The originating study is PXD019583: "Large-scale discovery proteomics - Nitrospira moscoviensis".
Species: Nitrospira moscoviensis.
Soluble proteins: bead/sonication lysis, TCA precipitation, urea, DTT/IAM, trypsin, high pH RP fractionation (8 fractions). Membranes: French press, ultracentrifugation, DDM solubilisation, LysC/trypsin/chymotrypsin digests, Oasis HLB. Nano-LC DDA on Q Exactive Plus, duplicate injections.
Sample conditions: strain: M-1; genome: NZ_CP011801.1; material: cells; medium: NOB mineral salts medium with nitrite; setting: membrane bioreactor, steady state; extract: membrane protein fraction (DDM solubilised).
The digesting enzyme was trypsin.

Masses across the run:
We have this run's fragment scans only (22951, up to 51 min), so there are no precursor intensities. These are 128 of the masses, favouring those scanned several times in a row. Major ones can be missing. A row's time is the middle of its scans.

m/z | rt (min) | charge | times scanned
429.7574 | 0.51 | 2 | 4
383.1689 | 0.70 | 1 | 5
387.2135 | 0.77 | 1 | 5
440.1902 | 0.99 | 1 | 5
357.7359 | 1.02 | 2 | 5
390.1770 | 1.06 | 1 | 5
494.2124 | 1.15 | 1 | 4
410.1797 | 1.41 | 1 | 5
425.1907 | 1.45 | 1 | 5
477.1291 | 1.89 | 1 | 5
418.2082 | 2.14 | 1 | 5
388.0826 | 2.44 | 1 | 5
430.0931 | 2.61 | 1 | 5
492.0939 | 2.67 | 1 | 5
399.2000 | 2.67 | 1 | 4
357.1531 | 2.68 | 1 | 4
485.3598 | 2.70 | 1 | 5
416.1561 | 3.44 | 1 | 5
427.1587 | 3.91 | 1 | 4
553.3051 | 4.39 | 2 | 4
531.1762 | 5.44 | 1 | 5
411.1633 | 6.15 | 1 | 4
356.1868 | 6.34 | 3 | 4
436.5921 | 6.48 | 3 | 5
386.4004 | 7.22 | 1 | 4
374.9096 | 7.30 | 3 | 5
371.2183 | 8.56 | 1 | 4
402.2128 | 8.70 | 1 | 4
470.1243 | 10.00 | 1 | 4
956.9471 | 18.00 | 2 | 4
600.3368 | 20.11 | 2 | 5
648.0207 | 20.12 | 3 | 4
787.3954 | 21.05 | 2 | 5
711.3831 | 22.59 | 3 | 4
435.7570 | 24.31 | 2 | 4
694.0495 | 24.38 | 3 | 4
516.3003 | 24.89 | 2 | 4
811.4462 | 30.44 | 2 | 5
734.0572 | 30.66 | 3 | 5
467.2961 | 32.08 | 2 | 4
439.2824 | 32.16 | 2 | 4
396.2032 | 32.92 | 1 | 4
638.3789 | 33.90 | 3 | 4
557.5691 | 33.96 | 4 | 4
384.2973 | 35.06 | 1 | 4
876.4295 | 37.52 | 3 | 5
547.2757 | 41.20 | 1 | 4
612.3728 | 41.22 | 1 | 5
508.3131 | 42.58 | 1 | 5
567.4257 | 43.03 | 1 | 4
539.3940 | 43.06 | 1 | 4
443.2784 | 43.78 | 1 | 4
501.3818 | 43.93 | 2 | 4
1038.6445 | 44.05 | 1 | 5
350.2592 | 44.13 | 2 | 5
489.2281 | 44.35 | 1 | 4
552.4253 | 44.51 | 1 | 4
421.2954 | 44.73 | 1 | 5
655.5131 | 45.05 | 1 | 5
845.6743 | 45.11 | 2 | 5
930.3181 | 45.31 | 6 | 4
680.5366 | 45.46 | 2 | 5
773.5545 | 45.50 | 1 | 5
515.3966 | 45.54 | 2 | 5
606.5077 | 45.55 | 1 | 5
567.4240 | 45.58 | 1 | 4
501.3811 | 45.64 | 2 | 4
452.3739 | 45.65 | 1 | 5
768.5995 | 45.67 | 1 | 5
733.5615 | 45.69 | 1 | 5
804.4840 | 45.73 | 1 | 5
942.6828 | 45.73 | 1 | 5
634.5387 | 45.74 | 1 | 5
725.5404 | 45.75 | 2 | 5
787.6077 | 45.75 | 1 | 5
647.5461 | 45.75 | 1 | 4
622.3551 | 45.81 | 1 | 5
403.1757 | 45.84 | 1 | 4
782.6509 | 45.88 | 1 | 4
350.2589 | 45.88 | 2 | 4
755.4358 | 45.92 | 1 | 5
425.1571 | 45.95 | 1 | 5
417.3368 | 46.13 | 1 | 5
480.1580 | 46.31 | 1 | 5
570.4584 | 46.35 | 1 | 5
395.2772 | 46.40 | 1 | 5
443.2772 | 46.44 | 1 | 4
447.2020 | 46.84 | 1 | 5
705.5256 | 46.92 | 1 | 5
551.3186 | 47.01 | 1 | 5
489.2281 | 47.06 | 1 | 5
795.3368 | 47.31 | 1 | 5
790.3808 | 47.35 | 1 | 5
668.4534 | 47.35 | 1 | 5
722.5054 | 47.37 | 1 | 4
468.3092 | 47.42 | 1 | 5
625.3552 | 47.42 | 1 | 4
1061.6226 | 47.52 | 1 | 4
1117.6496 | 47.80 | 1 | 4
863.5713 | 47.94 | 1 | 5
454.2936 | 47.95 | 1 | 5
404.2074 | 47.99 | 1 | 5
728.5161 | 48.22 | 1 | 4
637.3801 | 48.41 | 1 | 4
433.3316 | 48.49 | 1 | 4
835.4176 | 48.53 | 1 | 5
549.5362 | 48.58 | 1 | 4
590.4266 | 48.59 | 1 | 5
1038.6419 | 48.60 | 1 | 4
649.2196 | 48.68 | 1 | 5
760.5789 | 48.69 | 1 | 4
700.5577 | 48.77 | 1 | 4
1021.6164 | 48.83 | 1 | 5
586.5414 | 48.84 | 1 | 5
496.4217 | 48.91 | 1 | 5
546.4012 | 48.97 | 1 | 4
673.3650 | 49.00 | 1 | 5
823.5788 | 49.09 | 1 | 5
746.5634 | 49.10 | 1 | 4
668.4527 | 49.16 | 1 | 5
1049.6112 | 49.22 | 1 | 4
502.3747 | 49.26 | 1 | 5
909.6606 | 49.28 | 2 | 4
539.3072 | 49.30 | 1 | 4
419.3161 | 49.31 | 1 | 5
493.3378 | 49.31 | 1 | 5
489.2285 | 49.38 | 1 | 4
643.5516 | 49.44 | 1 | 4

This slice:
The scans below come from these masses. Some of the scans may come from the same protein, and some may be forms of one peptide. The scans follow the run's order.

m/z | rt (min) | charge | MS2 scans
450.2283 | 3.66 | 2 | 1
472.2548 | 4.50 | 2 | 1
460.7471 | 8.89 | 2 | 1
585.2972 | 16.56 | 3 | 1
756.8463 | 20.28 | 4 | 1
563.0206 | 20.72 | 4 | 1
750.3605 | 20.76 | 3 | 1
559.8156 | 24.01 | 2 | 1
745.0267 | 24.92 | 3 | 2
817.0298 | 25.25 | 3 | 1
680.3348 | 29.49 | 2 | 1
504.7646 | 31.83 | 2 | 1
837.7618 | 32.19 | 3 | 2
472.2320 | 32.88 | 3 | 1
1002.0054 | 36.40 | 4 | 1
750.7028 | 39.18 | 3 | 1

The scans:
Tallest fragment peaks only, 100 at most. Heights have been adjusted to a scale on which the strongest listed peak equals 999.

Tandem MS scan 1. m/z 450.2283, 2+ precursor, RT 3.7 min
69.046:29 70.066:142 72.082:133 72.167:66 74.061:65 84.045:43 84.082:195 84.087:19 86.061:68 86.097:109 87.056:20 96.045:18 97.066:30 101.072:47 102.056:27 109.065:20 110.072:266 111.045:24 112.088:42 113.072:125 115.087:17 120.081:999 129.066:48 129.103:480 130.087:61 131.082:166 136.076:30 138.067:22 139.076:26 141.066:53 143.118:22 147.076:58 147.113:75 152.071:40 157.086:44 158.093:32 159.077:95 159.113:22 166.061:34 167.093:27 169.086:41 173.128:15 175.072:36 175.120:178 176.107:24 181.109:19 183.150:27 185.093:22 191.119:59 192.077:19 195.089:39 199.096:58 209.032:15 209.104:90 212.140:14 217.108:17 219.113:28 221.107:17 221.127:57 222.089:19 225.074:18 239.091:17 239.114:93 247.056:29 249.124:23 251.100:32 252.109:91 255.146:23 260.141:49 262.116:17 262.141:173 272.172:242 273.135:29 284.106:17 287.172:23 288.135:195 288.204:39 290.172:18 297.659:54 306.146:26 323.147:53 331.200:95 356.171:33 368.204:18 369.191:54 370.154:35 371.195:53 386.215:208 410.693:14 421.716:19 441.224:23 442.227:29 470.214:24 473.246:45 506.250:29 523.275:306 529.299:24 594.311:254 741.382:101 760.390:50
Peptide: GTFAHNPR
How sure: confident
Lower-ranked matches: nothing close
Protein: Putative Nitrite oxidoreductase, alpha subunit (NITMOv2_4538, A0A0K2GJY5)
Interpreted peaks: 70.07 P immonium, 74.06 T immonium, 87.06 N immonium, 110.07 H immonium, 112.09 R-17 immonium, 120.08 F immonium, 131.08 a2, 141.07 b2-18, 158.09 y1-17, 159.08 b2, 175.12 y1, 181.11 int. AH-28, 191.12 int. FA-28, 209.10 int. AH, 219.11 int. FA, 221.13 int. TF-28, 249.12 int. TF, 252.11 int. HN, 255.15 y2-17, 262.14 y4^2+, 272.17 y2, 288.14 b3-18, 297.66 y5^2+, 306.15 b3, 323.15 int. AHN, 356.17 int. FAH, 368.20 y3-18, 369.19 y3-17, 371.20 y6^2+, 386.22 y3, 421.72 y7^2+, 441.22 precursor-18^2+, 470.21 int. FAHN, 506.25 y4-17, 523.28 y4, 594.31 y5, 741.38 y6

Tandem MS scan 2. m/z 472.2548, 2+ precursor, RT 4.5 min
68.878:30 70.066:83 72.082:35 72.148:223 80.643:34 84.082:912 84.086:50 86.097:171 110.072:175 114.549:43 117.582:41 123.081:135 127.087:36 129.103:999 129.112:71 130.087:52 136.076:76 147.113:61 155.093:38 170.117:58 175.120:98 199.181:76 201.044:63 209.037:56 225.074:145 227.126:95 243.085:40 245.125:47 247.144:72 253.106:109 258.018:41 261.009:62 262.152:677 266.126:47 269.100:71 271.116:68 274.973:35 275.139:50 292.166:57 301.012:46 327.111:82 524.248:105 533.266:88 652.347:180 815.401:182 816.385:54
Peptide: KYKFDSR
How sure: confident
Lower-ranked matches: nothing close
Protein: Putative Nitrite oxidoreductase, alpha subunit (NITMOv2_4538, A0A0K2GJY5)
Interpreted peaks: 84.08 K-17 immonium, 136.08 Y immonium, 175.12 y1, 245.13 y2-17, 262.15 y2, 275.14 b2-17, 292.17 b2, 524.25 y4, 652.35 y5, 815.40 y6

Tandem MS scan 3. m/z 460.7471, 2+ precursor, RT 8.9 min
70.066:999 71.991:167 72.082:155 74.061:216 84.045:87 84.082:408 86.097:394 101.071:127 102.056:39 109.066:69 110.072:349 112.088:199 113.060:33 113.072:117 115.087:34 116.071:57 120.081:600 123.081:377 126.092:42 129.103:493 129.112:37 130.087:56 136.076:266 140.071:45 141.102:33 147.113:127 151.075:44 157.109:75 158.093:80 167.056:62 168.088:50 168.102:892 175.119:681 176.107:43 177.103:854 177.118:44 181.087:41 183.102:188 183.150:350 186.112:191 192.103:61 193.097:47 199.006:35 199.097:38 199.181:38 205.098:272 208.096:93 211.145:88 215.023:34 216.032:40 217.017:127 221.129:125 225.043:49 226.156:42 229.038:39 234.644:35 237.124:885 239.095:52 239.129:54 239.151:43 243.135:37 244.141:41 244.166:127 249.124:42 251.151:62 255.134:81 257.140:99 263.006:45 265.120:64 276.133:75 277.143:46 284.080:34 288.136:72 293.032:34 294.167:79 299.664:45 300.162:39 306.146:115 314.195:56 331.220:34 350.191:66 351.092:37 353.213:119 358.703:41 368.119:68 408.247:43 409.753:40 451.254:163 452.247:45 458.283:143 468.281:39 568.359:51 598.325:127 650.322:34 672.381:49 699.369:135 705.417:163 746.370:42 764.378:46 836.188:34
Peptide: GFTFHRR
How sure: confident
Lower-ranked matches: nothing close
Protein: Putative Nitrite oxidoreductase, alpha subunit (NITMOv2_4538, A0A0K2GJY5)
Interpreted peaks: 74.06 T immonium, 110.07 H immonium, 112.09 R-17 immonium, 120.08 F immonium, 157.11 y1-18, 158.09 y1-17, 175.12 y1, 177.10 a2, 205.10 b2, 288.14 b3-18, 299.66 y4-17^2+, 306.15 b3, 314.20 y2-17, 331.22 y2, 350.19 y5-17^2+, 358.70 y5^2+, 451.25 y3-17, 468.28 y3, 598.33 y4-17, 699.37 y5-17, 746.37 b6

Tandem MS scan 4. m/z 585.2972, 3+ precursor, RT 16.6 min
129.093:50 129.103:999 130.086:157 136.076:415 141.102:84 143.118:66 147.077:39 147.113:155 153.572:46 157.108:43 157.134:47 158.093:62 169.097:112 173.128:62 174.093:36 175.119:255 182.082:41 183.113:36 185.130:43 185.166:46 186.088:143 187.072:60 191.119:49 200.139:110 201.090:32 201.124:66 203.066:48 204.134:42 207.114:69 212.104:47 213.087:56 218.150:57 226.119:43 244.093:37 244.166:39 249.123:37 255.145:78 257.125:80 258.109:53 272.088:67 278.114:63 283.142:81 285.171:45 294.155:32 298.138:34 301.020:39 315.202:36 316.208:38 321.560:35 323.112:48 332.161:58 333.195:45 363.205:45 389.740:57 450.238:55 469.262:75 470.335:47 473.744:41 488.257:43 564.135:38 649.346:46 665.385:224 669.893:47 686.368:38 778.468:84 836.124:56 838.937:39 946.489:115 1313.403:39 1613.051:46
Peptide: AKYNPAYPYHVTMAK
How sure: confident
Lower-ranked matches: nothing close
Protein: a variant or close relative of Putative Nitrite oxidoreductase, alpha subunit (NITMOv2_4538, A0A0K2GJY5)
Interpreted peaks: 129.10 y1-18, 130.09 y1-17, 136.08 Y immonium, 147.11 y1, 183.11 b2-17, 200.14 b2, 201.12 y2-17, 218.15 y2, 283.14 int. NPA, 332.16 y3-17, 363.21 b3, 450.24 y4, 473.74 y8^2+, 686.37 y6, 946.49 y8

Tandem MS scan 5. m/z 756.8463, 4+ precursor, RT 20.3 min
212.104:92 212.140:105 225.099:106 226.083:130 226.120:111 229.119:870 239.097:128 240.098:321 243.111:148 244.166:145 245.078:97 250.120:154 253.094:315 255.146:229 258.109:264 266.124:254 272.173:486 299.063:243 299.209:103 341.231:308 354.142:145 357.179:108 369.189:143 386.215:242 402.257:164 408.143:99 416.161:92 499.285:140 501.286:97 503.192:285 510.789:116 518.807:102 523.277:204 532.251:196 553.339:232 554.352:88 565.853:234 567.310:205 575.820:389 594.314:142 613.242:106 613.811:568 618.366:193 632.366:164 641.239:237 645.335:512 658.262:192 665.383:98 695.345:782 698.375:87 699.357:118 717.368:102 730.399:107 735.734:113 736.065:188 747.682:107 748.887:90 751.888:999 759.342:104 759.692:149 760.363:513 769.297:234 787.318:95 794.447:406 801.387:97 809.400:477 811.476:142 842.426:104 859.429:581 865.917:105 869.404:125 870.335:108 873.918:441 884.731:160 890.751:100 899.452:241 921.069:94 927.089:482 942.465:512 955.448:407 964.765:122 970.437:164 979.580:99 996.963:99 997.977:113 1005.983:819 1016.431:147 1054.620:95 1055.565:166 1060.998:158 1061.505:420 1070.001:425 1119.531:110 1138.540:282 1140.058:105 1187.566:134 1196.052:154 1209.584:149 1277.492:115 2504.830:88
Compared with scan 1, this peptide measures about 2124.91 Da heavier. Recurring here: scan 1's y2, y3, y4 and y5.
Peptide: VEQNYDHQTYEDLYGNRGTFAHNPR
How sure: confident
Lower-ranked matches: nothing close
Protein: Putative Nitrite oxidoreductase, alpha subunit (NITMOv2_4538, A0A0K2GJY5)
Interpreted peaks: 212.10 int. NP, 225.10 int. DH-28, 229.12 b2, 240.10 int. EQ-18, 243.11 int. QN, 245.08 int. ED, 253.09 int. DH, 255.15 y2-17, 258.11 int. EQ, 266.12 int. HQ, 272.17 y2, 357.18 b3, 369.19 y3-17, 386.22 y3, 408.14 int. YED, 416.16 int. YDH, 523.28 y4, 594.31 y5, 613.81 y11^2+, 695.35 y12^2+, 751.89 y13^2+, 809.40 y14^2+, 842.43 y7, 873.92 y15^2+, 899.45 y8, 955.45 y16^2+, 996.96 y17-18^2+, 1005.98 y17^2+, 1055.57 y9, 1061.00 y18-18^2+, 1061.51 y18-17^2+, 1070.00 y18^2+, 1138.54 y19^2+, 1196.05 y20^2+, 1209.58 y11-17

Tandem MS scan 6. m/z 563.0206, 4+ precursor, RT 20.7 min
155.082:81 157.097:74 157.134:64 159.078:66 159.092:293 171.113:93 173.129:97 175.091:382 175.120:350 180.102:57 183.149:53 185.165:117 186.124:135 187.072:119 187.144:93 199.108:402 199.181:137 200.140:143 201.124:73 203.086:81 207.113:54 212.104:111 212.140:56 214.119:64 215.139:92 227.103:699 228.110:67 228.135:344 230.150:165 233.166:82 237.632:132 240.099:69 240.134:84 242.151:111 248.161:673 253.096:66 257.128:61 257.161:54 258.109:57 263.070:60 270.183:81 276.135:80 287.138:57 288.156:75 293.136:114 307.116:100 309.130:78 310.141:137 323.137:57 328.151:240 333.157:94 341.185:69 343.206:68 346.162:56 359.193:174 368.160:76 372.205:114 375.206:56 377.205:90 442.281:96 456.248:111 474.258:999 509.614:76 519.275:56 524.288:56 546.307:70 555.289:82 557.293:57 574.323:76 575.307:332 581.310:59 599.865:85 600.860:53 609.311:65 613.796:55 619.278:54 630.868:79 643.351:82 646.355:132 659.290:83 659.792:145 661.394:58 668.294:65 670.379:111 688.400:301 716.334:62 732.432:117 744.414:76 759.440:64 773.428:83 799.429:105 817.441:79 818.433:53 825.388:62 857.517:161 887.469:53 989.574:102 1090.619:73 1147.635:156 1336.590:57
Peptide: KGWKQWM[Oxidation]DDGSPELTPETK
How sure: confident
Lower-ranked matches: nothing close
Protein: Putative Nitrite oxidoreductase, alpha subunit (NITMOv2_4538, A0A0K2GJY5)
Interpreted peaks: 159.09 W immonium, 180.10 y3-18^2+, 186.12 b2, 230.15 y2-18, 237.63 y4^2+, 248.16 y2, 288.16 y5^2+, 310.14 int. TPE-18, 328.15 int. TPE, 359.19 y3-18, 372.21 b3, 377.21 y3, 456.25 y4-18, 474.26 y4, 557.29 y5-18, 575.31 y5, 659.29 b11-18^2+, 668.29 b11^2+, 670.38 y6-18, 799.43 y7-18, 817.44 y7

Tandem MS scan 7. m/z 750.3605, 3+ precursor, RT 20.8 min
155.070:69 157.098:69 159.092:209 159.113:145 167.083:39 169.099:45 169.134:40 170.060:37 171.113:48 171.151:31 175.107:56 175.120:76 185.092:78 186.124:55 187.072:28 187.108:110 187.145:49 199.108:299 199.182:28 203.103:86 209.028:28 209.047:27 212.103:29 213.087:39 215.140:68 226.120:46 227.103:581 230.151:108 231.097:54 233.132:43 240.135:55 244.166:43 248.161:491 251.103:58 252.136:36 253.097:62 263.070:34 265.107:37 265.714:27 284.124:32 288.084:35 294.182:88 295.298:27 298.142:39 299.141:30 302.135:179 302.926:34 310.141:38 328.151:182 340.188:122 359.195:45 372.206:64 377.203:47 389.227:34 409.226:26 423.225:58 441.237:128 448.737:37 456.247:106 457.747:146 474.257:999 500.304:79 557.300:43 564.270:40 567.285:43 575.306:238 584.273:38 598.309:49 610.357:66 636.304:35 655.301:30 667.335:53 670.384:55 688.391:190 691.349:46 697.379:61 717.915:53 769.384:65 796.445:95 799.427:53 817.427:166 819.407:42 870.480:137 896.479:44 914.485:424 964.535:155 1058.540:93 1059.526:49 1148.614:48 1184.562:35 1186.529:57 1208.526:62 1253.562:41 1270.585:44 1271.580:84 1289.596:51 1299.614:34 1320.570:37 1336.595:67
Same neutral mass as scan 6, at another charge and at about the same time. The peaks in common include scan 6's b2, b3, y2, y3, y4, y5 and y7.
Peptide: KGWKQWM[Oxidation]DDGSPELTPETK
How sure: confident
Lower-ranked matches: nothing close
Protein: Putative Nitrite oxidoreductase, alpha subunit (NITMOv2_4538, A0A0K2GJY5)
Interpreted peaks: 157.10 int. SP-28, 159.09 W immonium, 167.08 int. SP-18, 169.10 b2-17, 171.11 int. TP-28, 185.09 int. SP, 186.12 b2, 187.15 int. LT-28, 199.11 int. TP, 213.09 int. ET-18, 215.14 int. LT, 227.10 int. PE, 230.15 y2-18, 231.10 int. ET, 248.16 y2, 263.07 int. M[Oxidation]D, 288.08 int. DDG, 310.14 int. TPE-18, 328.15 int. TPE, 340.19 int. PEL, 359.20 y3-18, 372.21 b3, 377.20 y3, 441.24 int. PELT, 448.74 y8-18^2+, 456.25 y4-18, 457.75 y8^2+, 474.26 y4, 500.30 b4, 557.30 y5-18, 575.31 y5, 667.34 int. PELTPE, 670.38 y6-18, 688.39 y6, 799.43 y7-18, 817.43 y7, 896.48 y8-18, 914.49 y8, 1058.54 y10, 1270.59 y12-18, 1271.58 y12-17
Probably co-isolated: TTIDDHQSFYFK/2 at m/z 751.35, with 203.10 b2, 294.18 y2, 691.35 y5, 819.41 y6, 1186.53 y9, 1208.53 b10, 1299.61 y10

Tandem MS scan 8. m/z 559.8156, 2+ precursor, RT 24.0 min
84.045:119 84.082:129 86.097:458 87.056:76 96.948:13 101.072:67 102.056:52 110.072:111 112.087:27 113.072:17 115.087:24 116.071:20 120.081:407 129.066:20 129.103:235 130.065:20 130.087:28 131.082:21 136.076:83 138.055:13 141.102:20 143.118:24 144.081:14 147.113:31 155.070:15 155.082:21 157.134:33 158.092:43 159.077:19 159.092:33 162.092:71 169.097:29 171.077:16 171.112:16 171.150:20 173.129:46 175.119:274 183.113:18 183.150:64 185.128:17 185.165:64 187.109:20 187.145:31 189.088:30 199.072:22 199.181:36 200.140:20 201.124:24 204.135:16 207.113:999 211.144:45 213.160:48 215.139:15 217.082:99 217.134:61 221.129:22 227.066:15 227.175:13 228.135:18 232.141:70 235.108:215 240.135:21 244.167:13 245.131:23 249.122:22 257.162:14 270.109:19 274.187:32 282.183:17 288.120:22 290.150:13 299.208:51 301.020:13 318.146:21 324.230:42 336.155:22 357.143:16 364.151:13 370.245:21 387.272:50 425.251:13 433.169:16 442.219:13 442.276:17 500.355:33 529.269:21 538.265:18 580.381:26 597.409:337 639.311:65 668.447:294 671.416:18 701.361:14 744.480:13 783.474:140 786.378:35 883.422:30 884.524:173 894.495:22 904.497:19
Peptide: SFTDAPILVR
How sure: confident
Lower-ranked matches: nothing close
Protein: a variant or close relative of Putative Nitrite oxidoreductase, alpha subunit (NITMOv2_4538, A0A0K2GJY5)
Interpreted peaks: 86.10 L/I immonium, 112.09 R-17 immonium, 120.08 F immonium, 141.10 int. AP-28, 158.09 y1-17, 169.10 int. AP, 175.12 y1, 183.15 int. PI-28, 185.17 int. LV-28, 189.09 int. TD-28, 199.07 int. TD-18, 199.18 int. IL-28, 207.11 a2, 211.14 int. PI, 213.16 int. LV, 217.08 int. TD, 221.13 int. FT-28, 227.18 int. IL, 235.11 b2, 249.12 int. FT, 257.16 y2-17, 270.11 int. TDA-18, 274.19 y2, 282.18 int. API, 288.12 int. TDA, 299.21 y5^2+, 318.15 b3-18, 324.23 int. PIL, 336.16 b3, 364.15 int. FTD, 370.25 y3-17, 387.27 y3, 433.17 b4-18, 500.36 y4, 580.38 y5-17, 597.41 y5, 668.45 y6, 783.47 y7, 884.52 y8

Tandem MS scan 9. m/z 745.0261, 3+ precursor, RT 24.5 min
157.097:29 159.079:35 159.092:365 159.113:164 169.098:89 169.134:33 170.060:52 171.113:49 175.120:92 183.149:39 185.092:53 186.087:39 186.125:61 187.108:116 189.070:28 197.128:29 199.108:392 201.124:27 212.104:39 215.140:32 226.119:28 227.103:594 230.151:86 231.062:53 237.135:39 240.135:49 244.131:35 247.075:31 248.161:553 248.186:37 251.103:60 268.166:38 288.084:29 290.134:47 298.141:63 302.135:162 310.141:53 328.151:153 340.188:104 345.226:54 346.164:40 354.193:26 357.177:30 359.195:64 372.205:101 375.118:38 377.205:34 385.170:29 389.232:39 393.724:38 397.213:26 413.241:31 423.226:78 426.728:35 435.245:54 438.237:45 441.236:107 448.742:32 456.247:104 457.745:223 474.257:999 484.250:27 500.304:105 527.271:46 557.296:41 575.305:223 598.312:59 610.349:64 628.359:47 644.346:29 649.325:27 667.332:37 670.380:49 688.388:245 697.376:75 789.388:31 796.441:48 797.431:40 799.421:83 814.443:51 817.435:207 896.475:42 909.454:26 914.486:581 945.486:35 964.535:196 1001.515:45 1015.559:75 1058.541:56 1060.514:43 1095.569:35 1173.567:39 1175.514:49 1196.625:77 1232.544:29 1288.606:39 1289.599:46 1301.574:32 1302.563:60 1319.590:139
Against scan 6, the neutral mass is about 16.00 Da lighter. The peaks in common include that scan's b2, b3, y2, y3, y4, y5 and y7.
Peptide: KGWKQWMDDGSPELTPETK
How sure: confident
Lower-ranked matches: nothing close
Protein: Putative Nitrite oxidoreductase, alpha subunit (NITMOv2_4538, A0A0K2GJY5)
Interpreted peaks: 157.10 int. SP-28, 159.09 W immonium, 169.10 b2-17, 171.11 int. TP-28, 185.09 int. SP, 186.13 b2, 197.13 int. LT-18, 199.11 int. TP, 215.14 int. LT, 227.10 int. PE, 230.15 y2-18, 231.06 int. DD, 247.08 int. MD, 248.16 y2, 288.08 int. DDG, 310.14 int. TPE-18, 328.15 int. TPE, 340.19 int. PEL, 354.19 b3-18, 359.20 y3-18, 372.21 b3, 375.12 int. DDGS, 377.21 y3, 441.24 int. PELT, 448.74 y8-18^2+, 456.25 y4-18, 457.75 y8^2+, 474.26 y4, 500.30 b4, 557.30 y5-18, 575.31 y5, 610.35 b5-18, 628.36 b5, 667.33 int. PELTPE, 670.38 y6-18, 688.39 y6, 799.42 y7-18, 814.44 b6, 817.44 y7, 896.48 y8-18, 914.49 y8, 945.49 b7, 1001.52 y9, 1058.54 y10, 1060.51 b8, 1173.57 y11, 1232.54 b10, 1288.61 y12, 1289.60 y12 M+1, 1301.57 b11-18, 1302.56 b11-17, 1319.59 b11

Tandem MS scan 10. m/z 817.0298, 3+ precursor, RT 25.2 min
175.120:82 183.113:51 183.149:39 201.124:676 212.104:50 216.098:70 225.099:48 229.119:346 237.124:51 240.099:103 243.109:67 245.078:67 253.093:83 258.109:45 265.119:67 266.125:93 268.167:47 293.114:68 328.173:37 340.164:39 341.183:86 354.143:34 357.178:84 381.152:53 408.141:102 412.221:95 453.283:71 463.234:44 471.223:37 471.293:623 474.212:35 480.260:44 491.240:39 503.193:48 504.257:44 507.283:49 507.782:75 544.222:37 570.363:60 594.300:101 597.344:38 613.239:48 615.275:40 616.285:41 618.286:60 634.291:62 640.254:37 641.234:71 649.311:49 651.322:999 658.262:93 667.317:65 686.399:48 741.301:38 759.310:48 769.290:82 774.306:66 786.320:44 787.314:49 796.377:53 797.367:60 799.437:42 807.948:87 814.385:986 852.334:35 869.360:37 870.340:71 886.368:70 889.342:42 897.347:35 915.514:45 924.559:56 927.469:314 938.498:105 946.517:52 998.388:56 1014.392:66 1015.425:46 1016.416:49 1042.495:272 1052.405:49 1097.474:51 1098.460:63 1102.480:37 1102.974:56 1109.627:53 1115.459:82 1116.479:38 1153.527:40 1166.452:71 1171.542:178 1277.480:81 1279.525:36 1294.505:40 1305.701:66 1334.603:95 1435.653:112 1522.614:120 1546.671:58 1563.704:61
Peptide: VEQNYDHQTYEDLYGNRGTF
How sure: confident
Lower-ranked matches: nothing close
Protein: Putative Nitrite oxidoreductase, alpha subunit (NITMOv2_4538, A0A0K2GJY5)
Interpreted peaks: 201.12 a2, 225.10 int. DH-28, 229.12 b2, 237.12 int. TY-28, 240.10 int. EQ-18, 243.11 int. QN, 245.08 int. ED, 253.09 int. DH, 258.11 int. EQ, 265.12 int. TY, 266.13 int. HQ, 293.11 int. YE, 328.17 int. GNR, 357.18 b3, 381.15 int. DHQ, 408.14 int. YED, 463.23 y4-17, 471.22 b4, 480.26 y4, 491.24 int. YGNR, 594.30 y5, 634.29 b5, 651.32 y6, 796.38 y7-18, 797.37 y7-17, 814.39 y7, 886.37 b7, 927.47 y8, 1042.50 y9, 1097.47 b9-18, 1098.46 b9-17, 1102.48 y18-17^2+, 1102.97 y18-17^2+ M+1, 1153.53 y10-18, 1171.54 y10, 1334.60 y11, 1435.65 y12, 1522.61 b12, 1546.67 y13-17, 1563.70 y13

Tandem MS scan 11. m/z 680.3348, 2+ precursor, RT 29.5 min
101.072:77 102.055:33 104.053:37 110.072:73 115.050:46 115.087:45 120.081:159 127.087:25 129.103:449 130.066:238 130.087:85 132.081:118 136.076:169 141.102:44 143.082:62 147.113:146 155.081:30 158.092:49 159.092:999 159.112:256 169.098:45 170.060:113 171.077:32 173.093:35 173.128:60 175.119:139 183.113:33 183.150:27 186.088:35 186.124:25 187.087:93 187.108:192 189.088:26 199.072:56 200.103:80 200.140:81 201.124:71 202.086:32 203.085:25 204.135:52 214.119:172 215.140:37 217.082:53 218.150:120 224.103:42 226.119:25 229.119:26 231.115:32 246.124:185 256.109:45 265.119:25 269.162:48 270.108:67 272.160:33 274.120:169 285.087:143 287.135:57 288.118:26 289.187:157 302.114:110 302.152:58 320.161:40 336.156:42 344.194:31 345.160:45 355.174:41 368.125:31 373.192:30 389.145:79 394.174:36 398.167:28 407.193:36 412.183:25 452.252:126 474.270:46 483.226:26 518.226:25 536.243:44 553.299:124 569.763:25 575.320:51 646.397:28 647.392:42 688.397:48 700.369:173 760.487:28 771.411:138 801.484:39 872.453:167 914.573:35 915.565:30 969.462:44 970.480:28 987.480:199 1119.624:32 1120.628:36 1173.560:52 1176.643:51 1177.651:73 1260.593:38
Peptide: VSWDTAFTYAAK
How sure: confident
Lower-ranked matches: nothing close
Protein: Putative Nitrite oxidoreductase, alpha subunit (NITMOv2_4538, A0A0K2GJY5)
Interpreted peaks: 115.09 int. AA-28, 120.08 F immonium, 129.10 y1-18, 130.09 y1-17, 136.08 Y immonium, 143.08 int. AA, 147.11 y1, 155.08 int. TA-18, 159.09 W immonium, 159.11 a2, 169.10 b2-18, 173.09 int. TA, 187.11 b2, 189.09 int. DT-28, 199.07 int. DT-18, 200.14 y2-18, 201.12 y2-17, 217.08 int. DT, 218.15 y2, 246.12 int. SW-28, 256.11 int. SW-18, 265.12 int. TY, 270.11 int. DTA-18, 272.16 y3-17, 274.12 int. SW, 288.12 int. DTA, 289.19 y3, 302.11 int. WD, 302.15 int. TAF-18, 320.16 int. TAF, 336.16 int. TYA, 355.17 b3-18, 373.19 b3, 389.15 int. SWD, 407.19 int. TYAA, 452.25 y4, 483.23 int. AFTY, 553.30 y5, 700.37 y6, 771.41 y7, 872.45 y8, 969.46 y9-18, 987.48 y9, 1173.56 y10, 1260.59 y11

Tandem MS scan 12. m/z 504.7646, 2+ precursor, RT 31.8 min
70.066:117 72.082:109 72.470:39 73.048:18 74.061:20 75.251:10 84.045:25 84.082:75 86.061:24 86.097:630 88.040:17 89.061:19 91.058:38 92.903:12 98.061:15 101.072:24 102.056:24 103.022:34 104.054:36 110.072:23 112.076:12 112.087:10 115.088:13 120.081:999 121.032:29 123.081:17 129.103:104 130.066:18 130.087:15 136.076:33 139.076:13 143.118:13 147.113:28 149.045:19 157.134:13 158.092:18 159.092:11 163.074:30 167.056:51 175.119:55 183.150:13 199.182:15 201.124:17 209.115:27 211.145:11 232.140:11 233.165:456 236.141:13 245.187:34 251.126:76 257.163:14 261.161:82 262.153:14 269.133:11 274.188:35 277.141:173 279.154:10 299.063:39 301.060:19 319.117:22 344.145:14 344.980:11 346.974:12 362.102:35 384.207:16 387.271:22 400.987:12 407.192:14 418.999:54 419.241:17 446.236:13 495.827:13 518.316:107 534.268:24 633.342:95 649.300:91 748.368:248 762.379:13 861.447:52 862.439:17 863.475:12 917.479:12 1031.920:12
Peptide: FLDDMLRV
How sure: confident
Lower-ranked matches: nothing close
Protein: Putative Nitrite oxidoreductase, alpha subunit (NITMOv2_4538, A0A0K2GJY5)
Interpreted peaks: 72.08 V immonium, 86.10 L/I immonium, 88.04 D immonium, 104.05 M immonium, 112.09 R-17 immonium, 120.08 F immonium, 233.17 a2, 257.16 y2-17, 261.16 b2, 274.19 y2, 344.15 int. LDD, 362.10 int. DDM, 387.27 y3, 518.32 y4, 633.34 y5, 748.37 y6, 861.45 y7

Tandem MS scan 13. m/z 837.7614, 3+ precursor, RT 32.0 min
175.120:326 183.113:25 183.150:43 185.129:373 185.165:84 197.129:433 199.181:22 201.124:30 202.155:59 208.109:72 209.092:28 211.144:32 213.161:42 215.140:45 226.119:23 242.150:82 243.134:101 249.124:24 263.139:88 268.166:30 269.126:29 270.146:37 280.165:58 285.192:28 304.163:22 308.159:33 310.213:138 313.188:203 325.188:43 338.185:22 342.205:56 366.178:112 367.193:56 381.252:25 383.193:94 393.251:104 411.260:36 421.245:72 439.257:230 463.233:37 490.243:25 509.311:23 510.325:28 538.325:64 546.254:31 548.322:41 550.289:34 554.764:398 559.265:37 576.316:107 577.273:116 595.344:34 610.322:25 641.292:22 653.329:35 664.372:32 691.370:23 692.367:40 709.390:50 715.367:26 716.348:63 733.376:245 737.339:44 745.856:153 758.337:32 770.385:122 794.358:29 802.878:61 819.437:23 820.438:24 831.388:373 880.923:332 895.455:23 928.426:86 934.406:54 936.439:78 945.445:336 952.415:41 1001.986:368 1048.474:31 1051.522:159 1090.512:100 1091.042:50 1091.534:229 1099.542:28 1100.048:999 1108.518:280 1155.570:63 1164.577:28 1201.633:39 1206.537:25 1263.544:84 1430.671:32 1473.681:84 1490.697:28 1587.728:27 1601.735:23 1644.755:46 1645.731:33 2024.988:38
Peptide: ALQPVIEVGNPLGDYPDRSWER
How sure: confident
Lower-ranked matches: nothing close
Protein: Putative Nitrite oxidoreductase, alpha subunit (NITMOv2_4538, A0A0K2GJY5)
Interpreted peaks: 175.12 y1, 183.15 int. PL-28, 185.13 b2, 185.17 int. VI-28, 197.13 int. PV, 211.14 int. PL, 213.16 int. VI, 215.14 int. IE-28, 226.12 int. QP, 242.15 int. LQ, 243.13 int. IE, 268.17 int. PLG, 269.13 int. GNP, 285.19 a3, 304.16 y2, 310.21 int. PVI, 313.19 b3, 325.19 int. QPV, 342.21 int. VIE, 367.19 y5^2+, 383.19 int. PLGD, 439.26 int. PVIE, 490.24 y3, 509.31 b5, 538.33 int. PVIEV, 546.25 y8-17^2+, 554.76 y8^2+, 559.27 y4-18, 577.27 y4, 595.34 int. PVIEVG, 715.37 y5-18, 716.35 y5-17, 733.38 y5, 737.34 y12-17^2+, 745.86 y12^2+, 794.36 y13-17^2+, 802.88 y13^2+, 831.39 y14^2+, 880.92 y15^2+, 928.43 y7-17, 936.44 y16-18^2+, 1001.99 y17^2+, 1051.52 y18^2+, 1090.51 y8-18, 1091.04 y19-18^2+, 1091.53 y19-17^2+, 1100.05 y19^2+, 1108.52 y8, 1155.57 y20-17^2+, 1263.54 y10-17, 1473.68 y12-17, 1490.70 y12, 1587.73 y13-17, 1644.76 y14-17

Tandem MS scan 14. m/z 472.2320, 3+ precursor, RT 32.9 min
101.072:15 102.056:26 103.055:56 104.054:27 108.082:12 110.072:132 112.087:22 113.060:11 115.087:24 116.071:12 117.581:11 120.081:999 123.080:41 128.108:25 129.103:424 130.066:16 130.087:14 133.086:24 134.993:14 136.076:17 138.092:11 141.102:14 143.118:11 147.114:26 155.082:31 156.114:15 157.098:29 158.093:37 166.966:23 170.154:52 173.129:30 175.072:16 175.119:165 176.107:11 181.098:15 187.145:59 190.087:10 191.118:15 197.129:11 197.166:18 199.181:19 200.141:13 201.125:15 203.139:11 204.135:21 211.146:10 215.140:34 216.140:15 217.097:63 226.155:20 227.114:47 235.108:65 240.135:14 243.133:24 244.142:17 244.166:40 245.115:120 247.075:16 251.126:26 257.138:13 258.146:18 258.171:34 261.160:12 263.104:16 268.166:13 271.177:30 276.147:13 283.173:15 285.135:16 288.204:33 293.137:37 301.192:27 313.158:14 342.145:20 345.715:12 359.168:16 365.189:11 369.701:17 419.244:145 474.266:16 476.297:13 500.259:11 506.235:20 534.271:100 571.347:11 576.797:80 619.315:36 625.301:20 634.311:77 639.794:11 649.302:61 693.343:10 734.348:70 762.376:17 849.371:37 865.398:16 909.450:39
Peptide: FDSRFLDDMLR
How sure: confident
Lower-ranked matches: nothing close
Protein: Putative Nitrite oxidoreductase, alpha subunit (NITMOv2_4538, A0A0K2GJY5)
Interpreted peaks: 104.05 M immonium, 112.09 R-17 immonium, 120.08 F immonium, 158.09 y1-17, 175.12 y1, 235.11 a2, 244.14 int. SR, 247.08 int. DM, 261.16 int. FL, 263.10 b2, 271.18 y2-17, 288.20 y2, 359.17 int. DSR, 419.24 y3, 506.24 b4, 534.27 y4, 576.80 y9^2+, 625.30 y10-18^2+, 634.31 y10^2+, 649.30 y5, 762.38 y6, 909.45 y7

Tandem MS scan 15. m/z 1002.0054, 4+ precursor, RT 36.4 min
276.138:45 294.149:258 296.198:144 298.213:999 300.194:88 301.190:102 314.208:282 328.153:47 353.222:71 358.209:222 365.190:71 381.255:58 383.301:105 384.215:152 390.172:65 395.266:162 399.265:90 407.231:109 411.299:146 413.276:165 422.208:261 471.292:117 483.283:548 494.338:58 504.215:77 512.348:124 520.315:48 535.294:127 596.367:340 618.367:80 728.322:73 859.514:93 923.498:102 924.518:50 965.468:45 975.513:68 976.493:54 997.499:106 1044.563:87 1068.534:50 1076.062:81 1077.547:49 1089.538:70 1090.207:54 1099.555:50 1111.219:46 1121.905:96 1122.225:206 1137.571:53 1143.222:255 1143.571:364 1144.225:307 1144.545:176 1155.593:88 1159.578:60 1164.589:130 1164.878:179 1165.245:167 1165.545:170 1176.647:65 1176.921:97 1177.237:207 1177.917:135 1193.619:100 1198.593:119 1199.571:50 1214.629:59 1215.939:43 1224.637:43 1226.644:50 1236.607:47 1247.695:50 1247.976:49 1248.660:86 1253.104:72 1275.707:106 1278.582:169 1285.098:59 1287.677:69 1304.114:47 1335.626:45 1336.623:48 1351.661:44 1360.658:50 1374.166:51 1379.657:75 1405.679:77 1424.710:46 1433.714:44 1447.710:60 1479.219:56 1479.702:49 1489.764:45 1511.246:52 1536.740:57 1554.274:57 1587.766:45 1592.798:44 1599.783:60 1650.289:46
Peptide: VVVITPEYNPTAYRADYWMPLRPESDGSLFLGAM[Oxidation]K via the M+2 peak
How sure: tentative
Lower-ranked matches: nothing close
Protein: a variant or close relative of Putative Nitrite oxidoreductase, alpha subunit (NITMOv2_4538, A0A0K2GJY5), if the peptide is right
Interpreted peaks: 276.14 y2-18, 294.15 y2, 298.21 b3, 301.19 y3-64, 358.21 y4-64, 365.19 y3, 383.30 a4, 411.30 b4, 422.21 y4, 471.29 y5-64, 494.34 b5-18, 512.35 b5, 535.29 y5, 618.37 y6-64, 1351.66 y23-17^2+

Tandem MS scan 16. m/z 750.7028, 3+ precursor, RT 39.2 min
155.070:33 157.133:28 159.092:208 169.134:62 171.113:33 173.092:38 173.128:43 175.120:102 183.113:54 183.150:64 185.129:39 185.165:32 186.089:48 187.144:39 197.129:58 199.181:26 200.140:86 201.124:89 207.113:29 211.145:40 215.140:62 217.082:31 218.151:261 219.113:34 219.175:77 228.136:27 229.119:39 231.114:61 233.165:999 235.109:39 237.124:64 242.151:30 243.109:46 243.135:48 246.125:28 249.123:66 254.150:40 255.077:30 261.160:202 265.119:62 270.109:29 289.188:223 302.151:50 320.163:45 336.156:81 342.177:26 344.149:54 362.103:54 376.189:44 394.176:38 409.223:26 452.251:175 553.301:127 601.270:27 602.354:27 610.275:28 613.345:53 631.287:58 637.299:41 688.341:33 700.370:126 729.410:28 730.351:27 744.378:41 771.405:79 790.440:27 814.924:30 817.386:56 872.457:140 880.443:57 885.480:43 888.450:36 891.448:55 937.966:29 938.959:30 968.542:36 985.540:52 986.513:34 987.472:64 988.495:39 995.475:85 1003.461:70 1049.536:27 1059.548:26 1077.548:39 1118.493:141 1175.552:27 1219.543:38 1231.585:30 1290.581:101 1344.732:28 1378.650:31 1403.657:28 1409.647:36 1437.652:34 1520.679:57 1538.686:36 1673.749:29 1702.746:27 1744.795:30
Compared with scan 11, the neutral mass is about 890.43 Da heavier. The peaks in common include that scan's y2, y3, y4, y5, y6, y7, y8 and y9. Moved by the same mass: scan 11's b2 to 1077.55 (b9 here).
Peptide: FLDDMLRVSWDTAFTYAAK
How sure: confident
Lower-ranked matches: nothing close
Protein: Putative Nitrite oxidoreductase, alpha subunit (NITMOv2_4538, A0A0K2GJY5)
Interpreted peaks: 159.09 W immonium, 173.09 int. TA, 200.14 y2-18, 201.12 y2-17, 207.11 int. YA-28, 217.08 int. DT, 218.15 y2, 219.11 int. AF, 229.12 int. LD, 231.11 int. FT-18, 233.17 a2, 235.11 int. YA, 237.12 int. TY-28, 249.12 int. FT, 261.16 b2, 265.12 int. TY, 289.19 y3, 302.15 int. TAF-18, 320.16 int. TAF, 336.16 int. TYA, 342.18 y6-17^2+, 344.15 int. LDD, 362.10 int. DDM, 376.19 b3, 452.25 y4, 553.30 y5, 700.37 y6, 771.41 y7, 814.92 y14^2+, 872.46 y8, 880.44 y15^2+, 891.45 b7, 937.97 y16^2+, 987.47 y9, 995.48 y17^2+, 1059.55 b9-18, 1077.55 b9, 1378.65 b11

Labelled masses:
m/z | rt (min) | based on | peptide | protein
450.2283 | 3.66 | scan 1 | GTFAHNPR | Putative Nitrite oxidoreductase, alpha subunit (A0A0K2GJY5)
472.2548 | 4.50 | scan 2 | KYKFDSR | Putative Nitrite oxidoreductase, alpha subunit (A0A0K2GJY5)
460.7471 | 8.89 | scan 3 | GFTFHRR | Putative Nitrite oxidoreductase, alpha subunit (A0A0K2GJY5)
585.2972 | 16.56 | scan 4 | AKYNPAYPYHVTMAK | a variant or close relative of Putative Nitrite oxidoreductase, alpha subunit (A0A0K2GJY5)
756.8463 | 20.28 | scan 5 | VEQNYDHQTYEDLYGNRGTFAHNPR | Putative Nitrite oxidoreductase, alpha subunit (A0A0K2GJY5)
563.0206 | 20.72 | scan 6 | KGWKQWM[Oxidation]DDGSPELTPETK | Putative Nitrite oxidoreductase, alpha subunit (A0A0K2GJY5)
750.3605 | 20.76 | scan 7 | KGWKQWM[Oxidation]DDGSPELTPETK | Putative Nitrite oxidoreductase, alpha subunit (A0A0K2GJY5)
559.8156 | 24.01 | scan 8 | SFTDAPILVR | a variant or close relative of Putative Nitrite oxidoreductase, alpha subunit (A0A0K2GJY5)
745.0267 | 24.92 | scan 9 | KGWKQWMDDGSPELTPETK | Putative Nitrite oxidoreductase, alpha subunit (A0A0K2GJY5)
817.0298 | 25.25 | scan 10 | VEQNYDHQTYEDLYGNRGTF | Putative Nitrite oxidoreductase, alpha subunit (A0A0K2GJY5)
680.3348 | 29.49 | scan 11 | VSWDTAFTYAAK | Putative Nitrite oxidoreductase, alpha subunit (A0A0K2GJY5)
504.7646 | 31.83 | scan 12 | FLDDMLRV | Putative Nitrite oxidoreductase, alpha subunit (A0A0K2GJY5)
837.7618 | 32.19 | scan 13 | ALQPVIEVGNPLGDYPDRSWER | Putative Nitrite oxidoreductase, alpha subunit (A0A0K2GJY5)
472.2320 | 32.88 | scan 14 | FDSRFLDDMLR | Putative Nitrite oxidoreductase, alpha subunit (A0A0K2GJY5)
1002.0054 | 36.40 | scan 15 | VVVITPEYNPTAYRADYWMPLRPESDGSLFLGAM[Oxidation]K via the M+2 peak (uncertain) | a variant or close relative of Putative Nitrite oxidoreductase, alpha subunit (A0A0K2GJY5), if the peptide is right
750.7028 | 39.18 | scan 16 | FLDDMLRVSWDTAFTYAAK | Putative Nitrite oxidoreductase, alpha subunit (A0A0K2GJY5)

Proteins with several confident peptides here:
- Scans 1, 2, 3, 4, 5, 6, 7, 8, 9, 10, 11, 12, 13, 14 and 16: 13 peptides of Putative Nitrite oxidoreductase, alpha subunit (NITMOv2_4538, A0A0K2GJY5) or of its close relatives. Scan 15 may belong here too.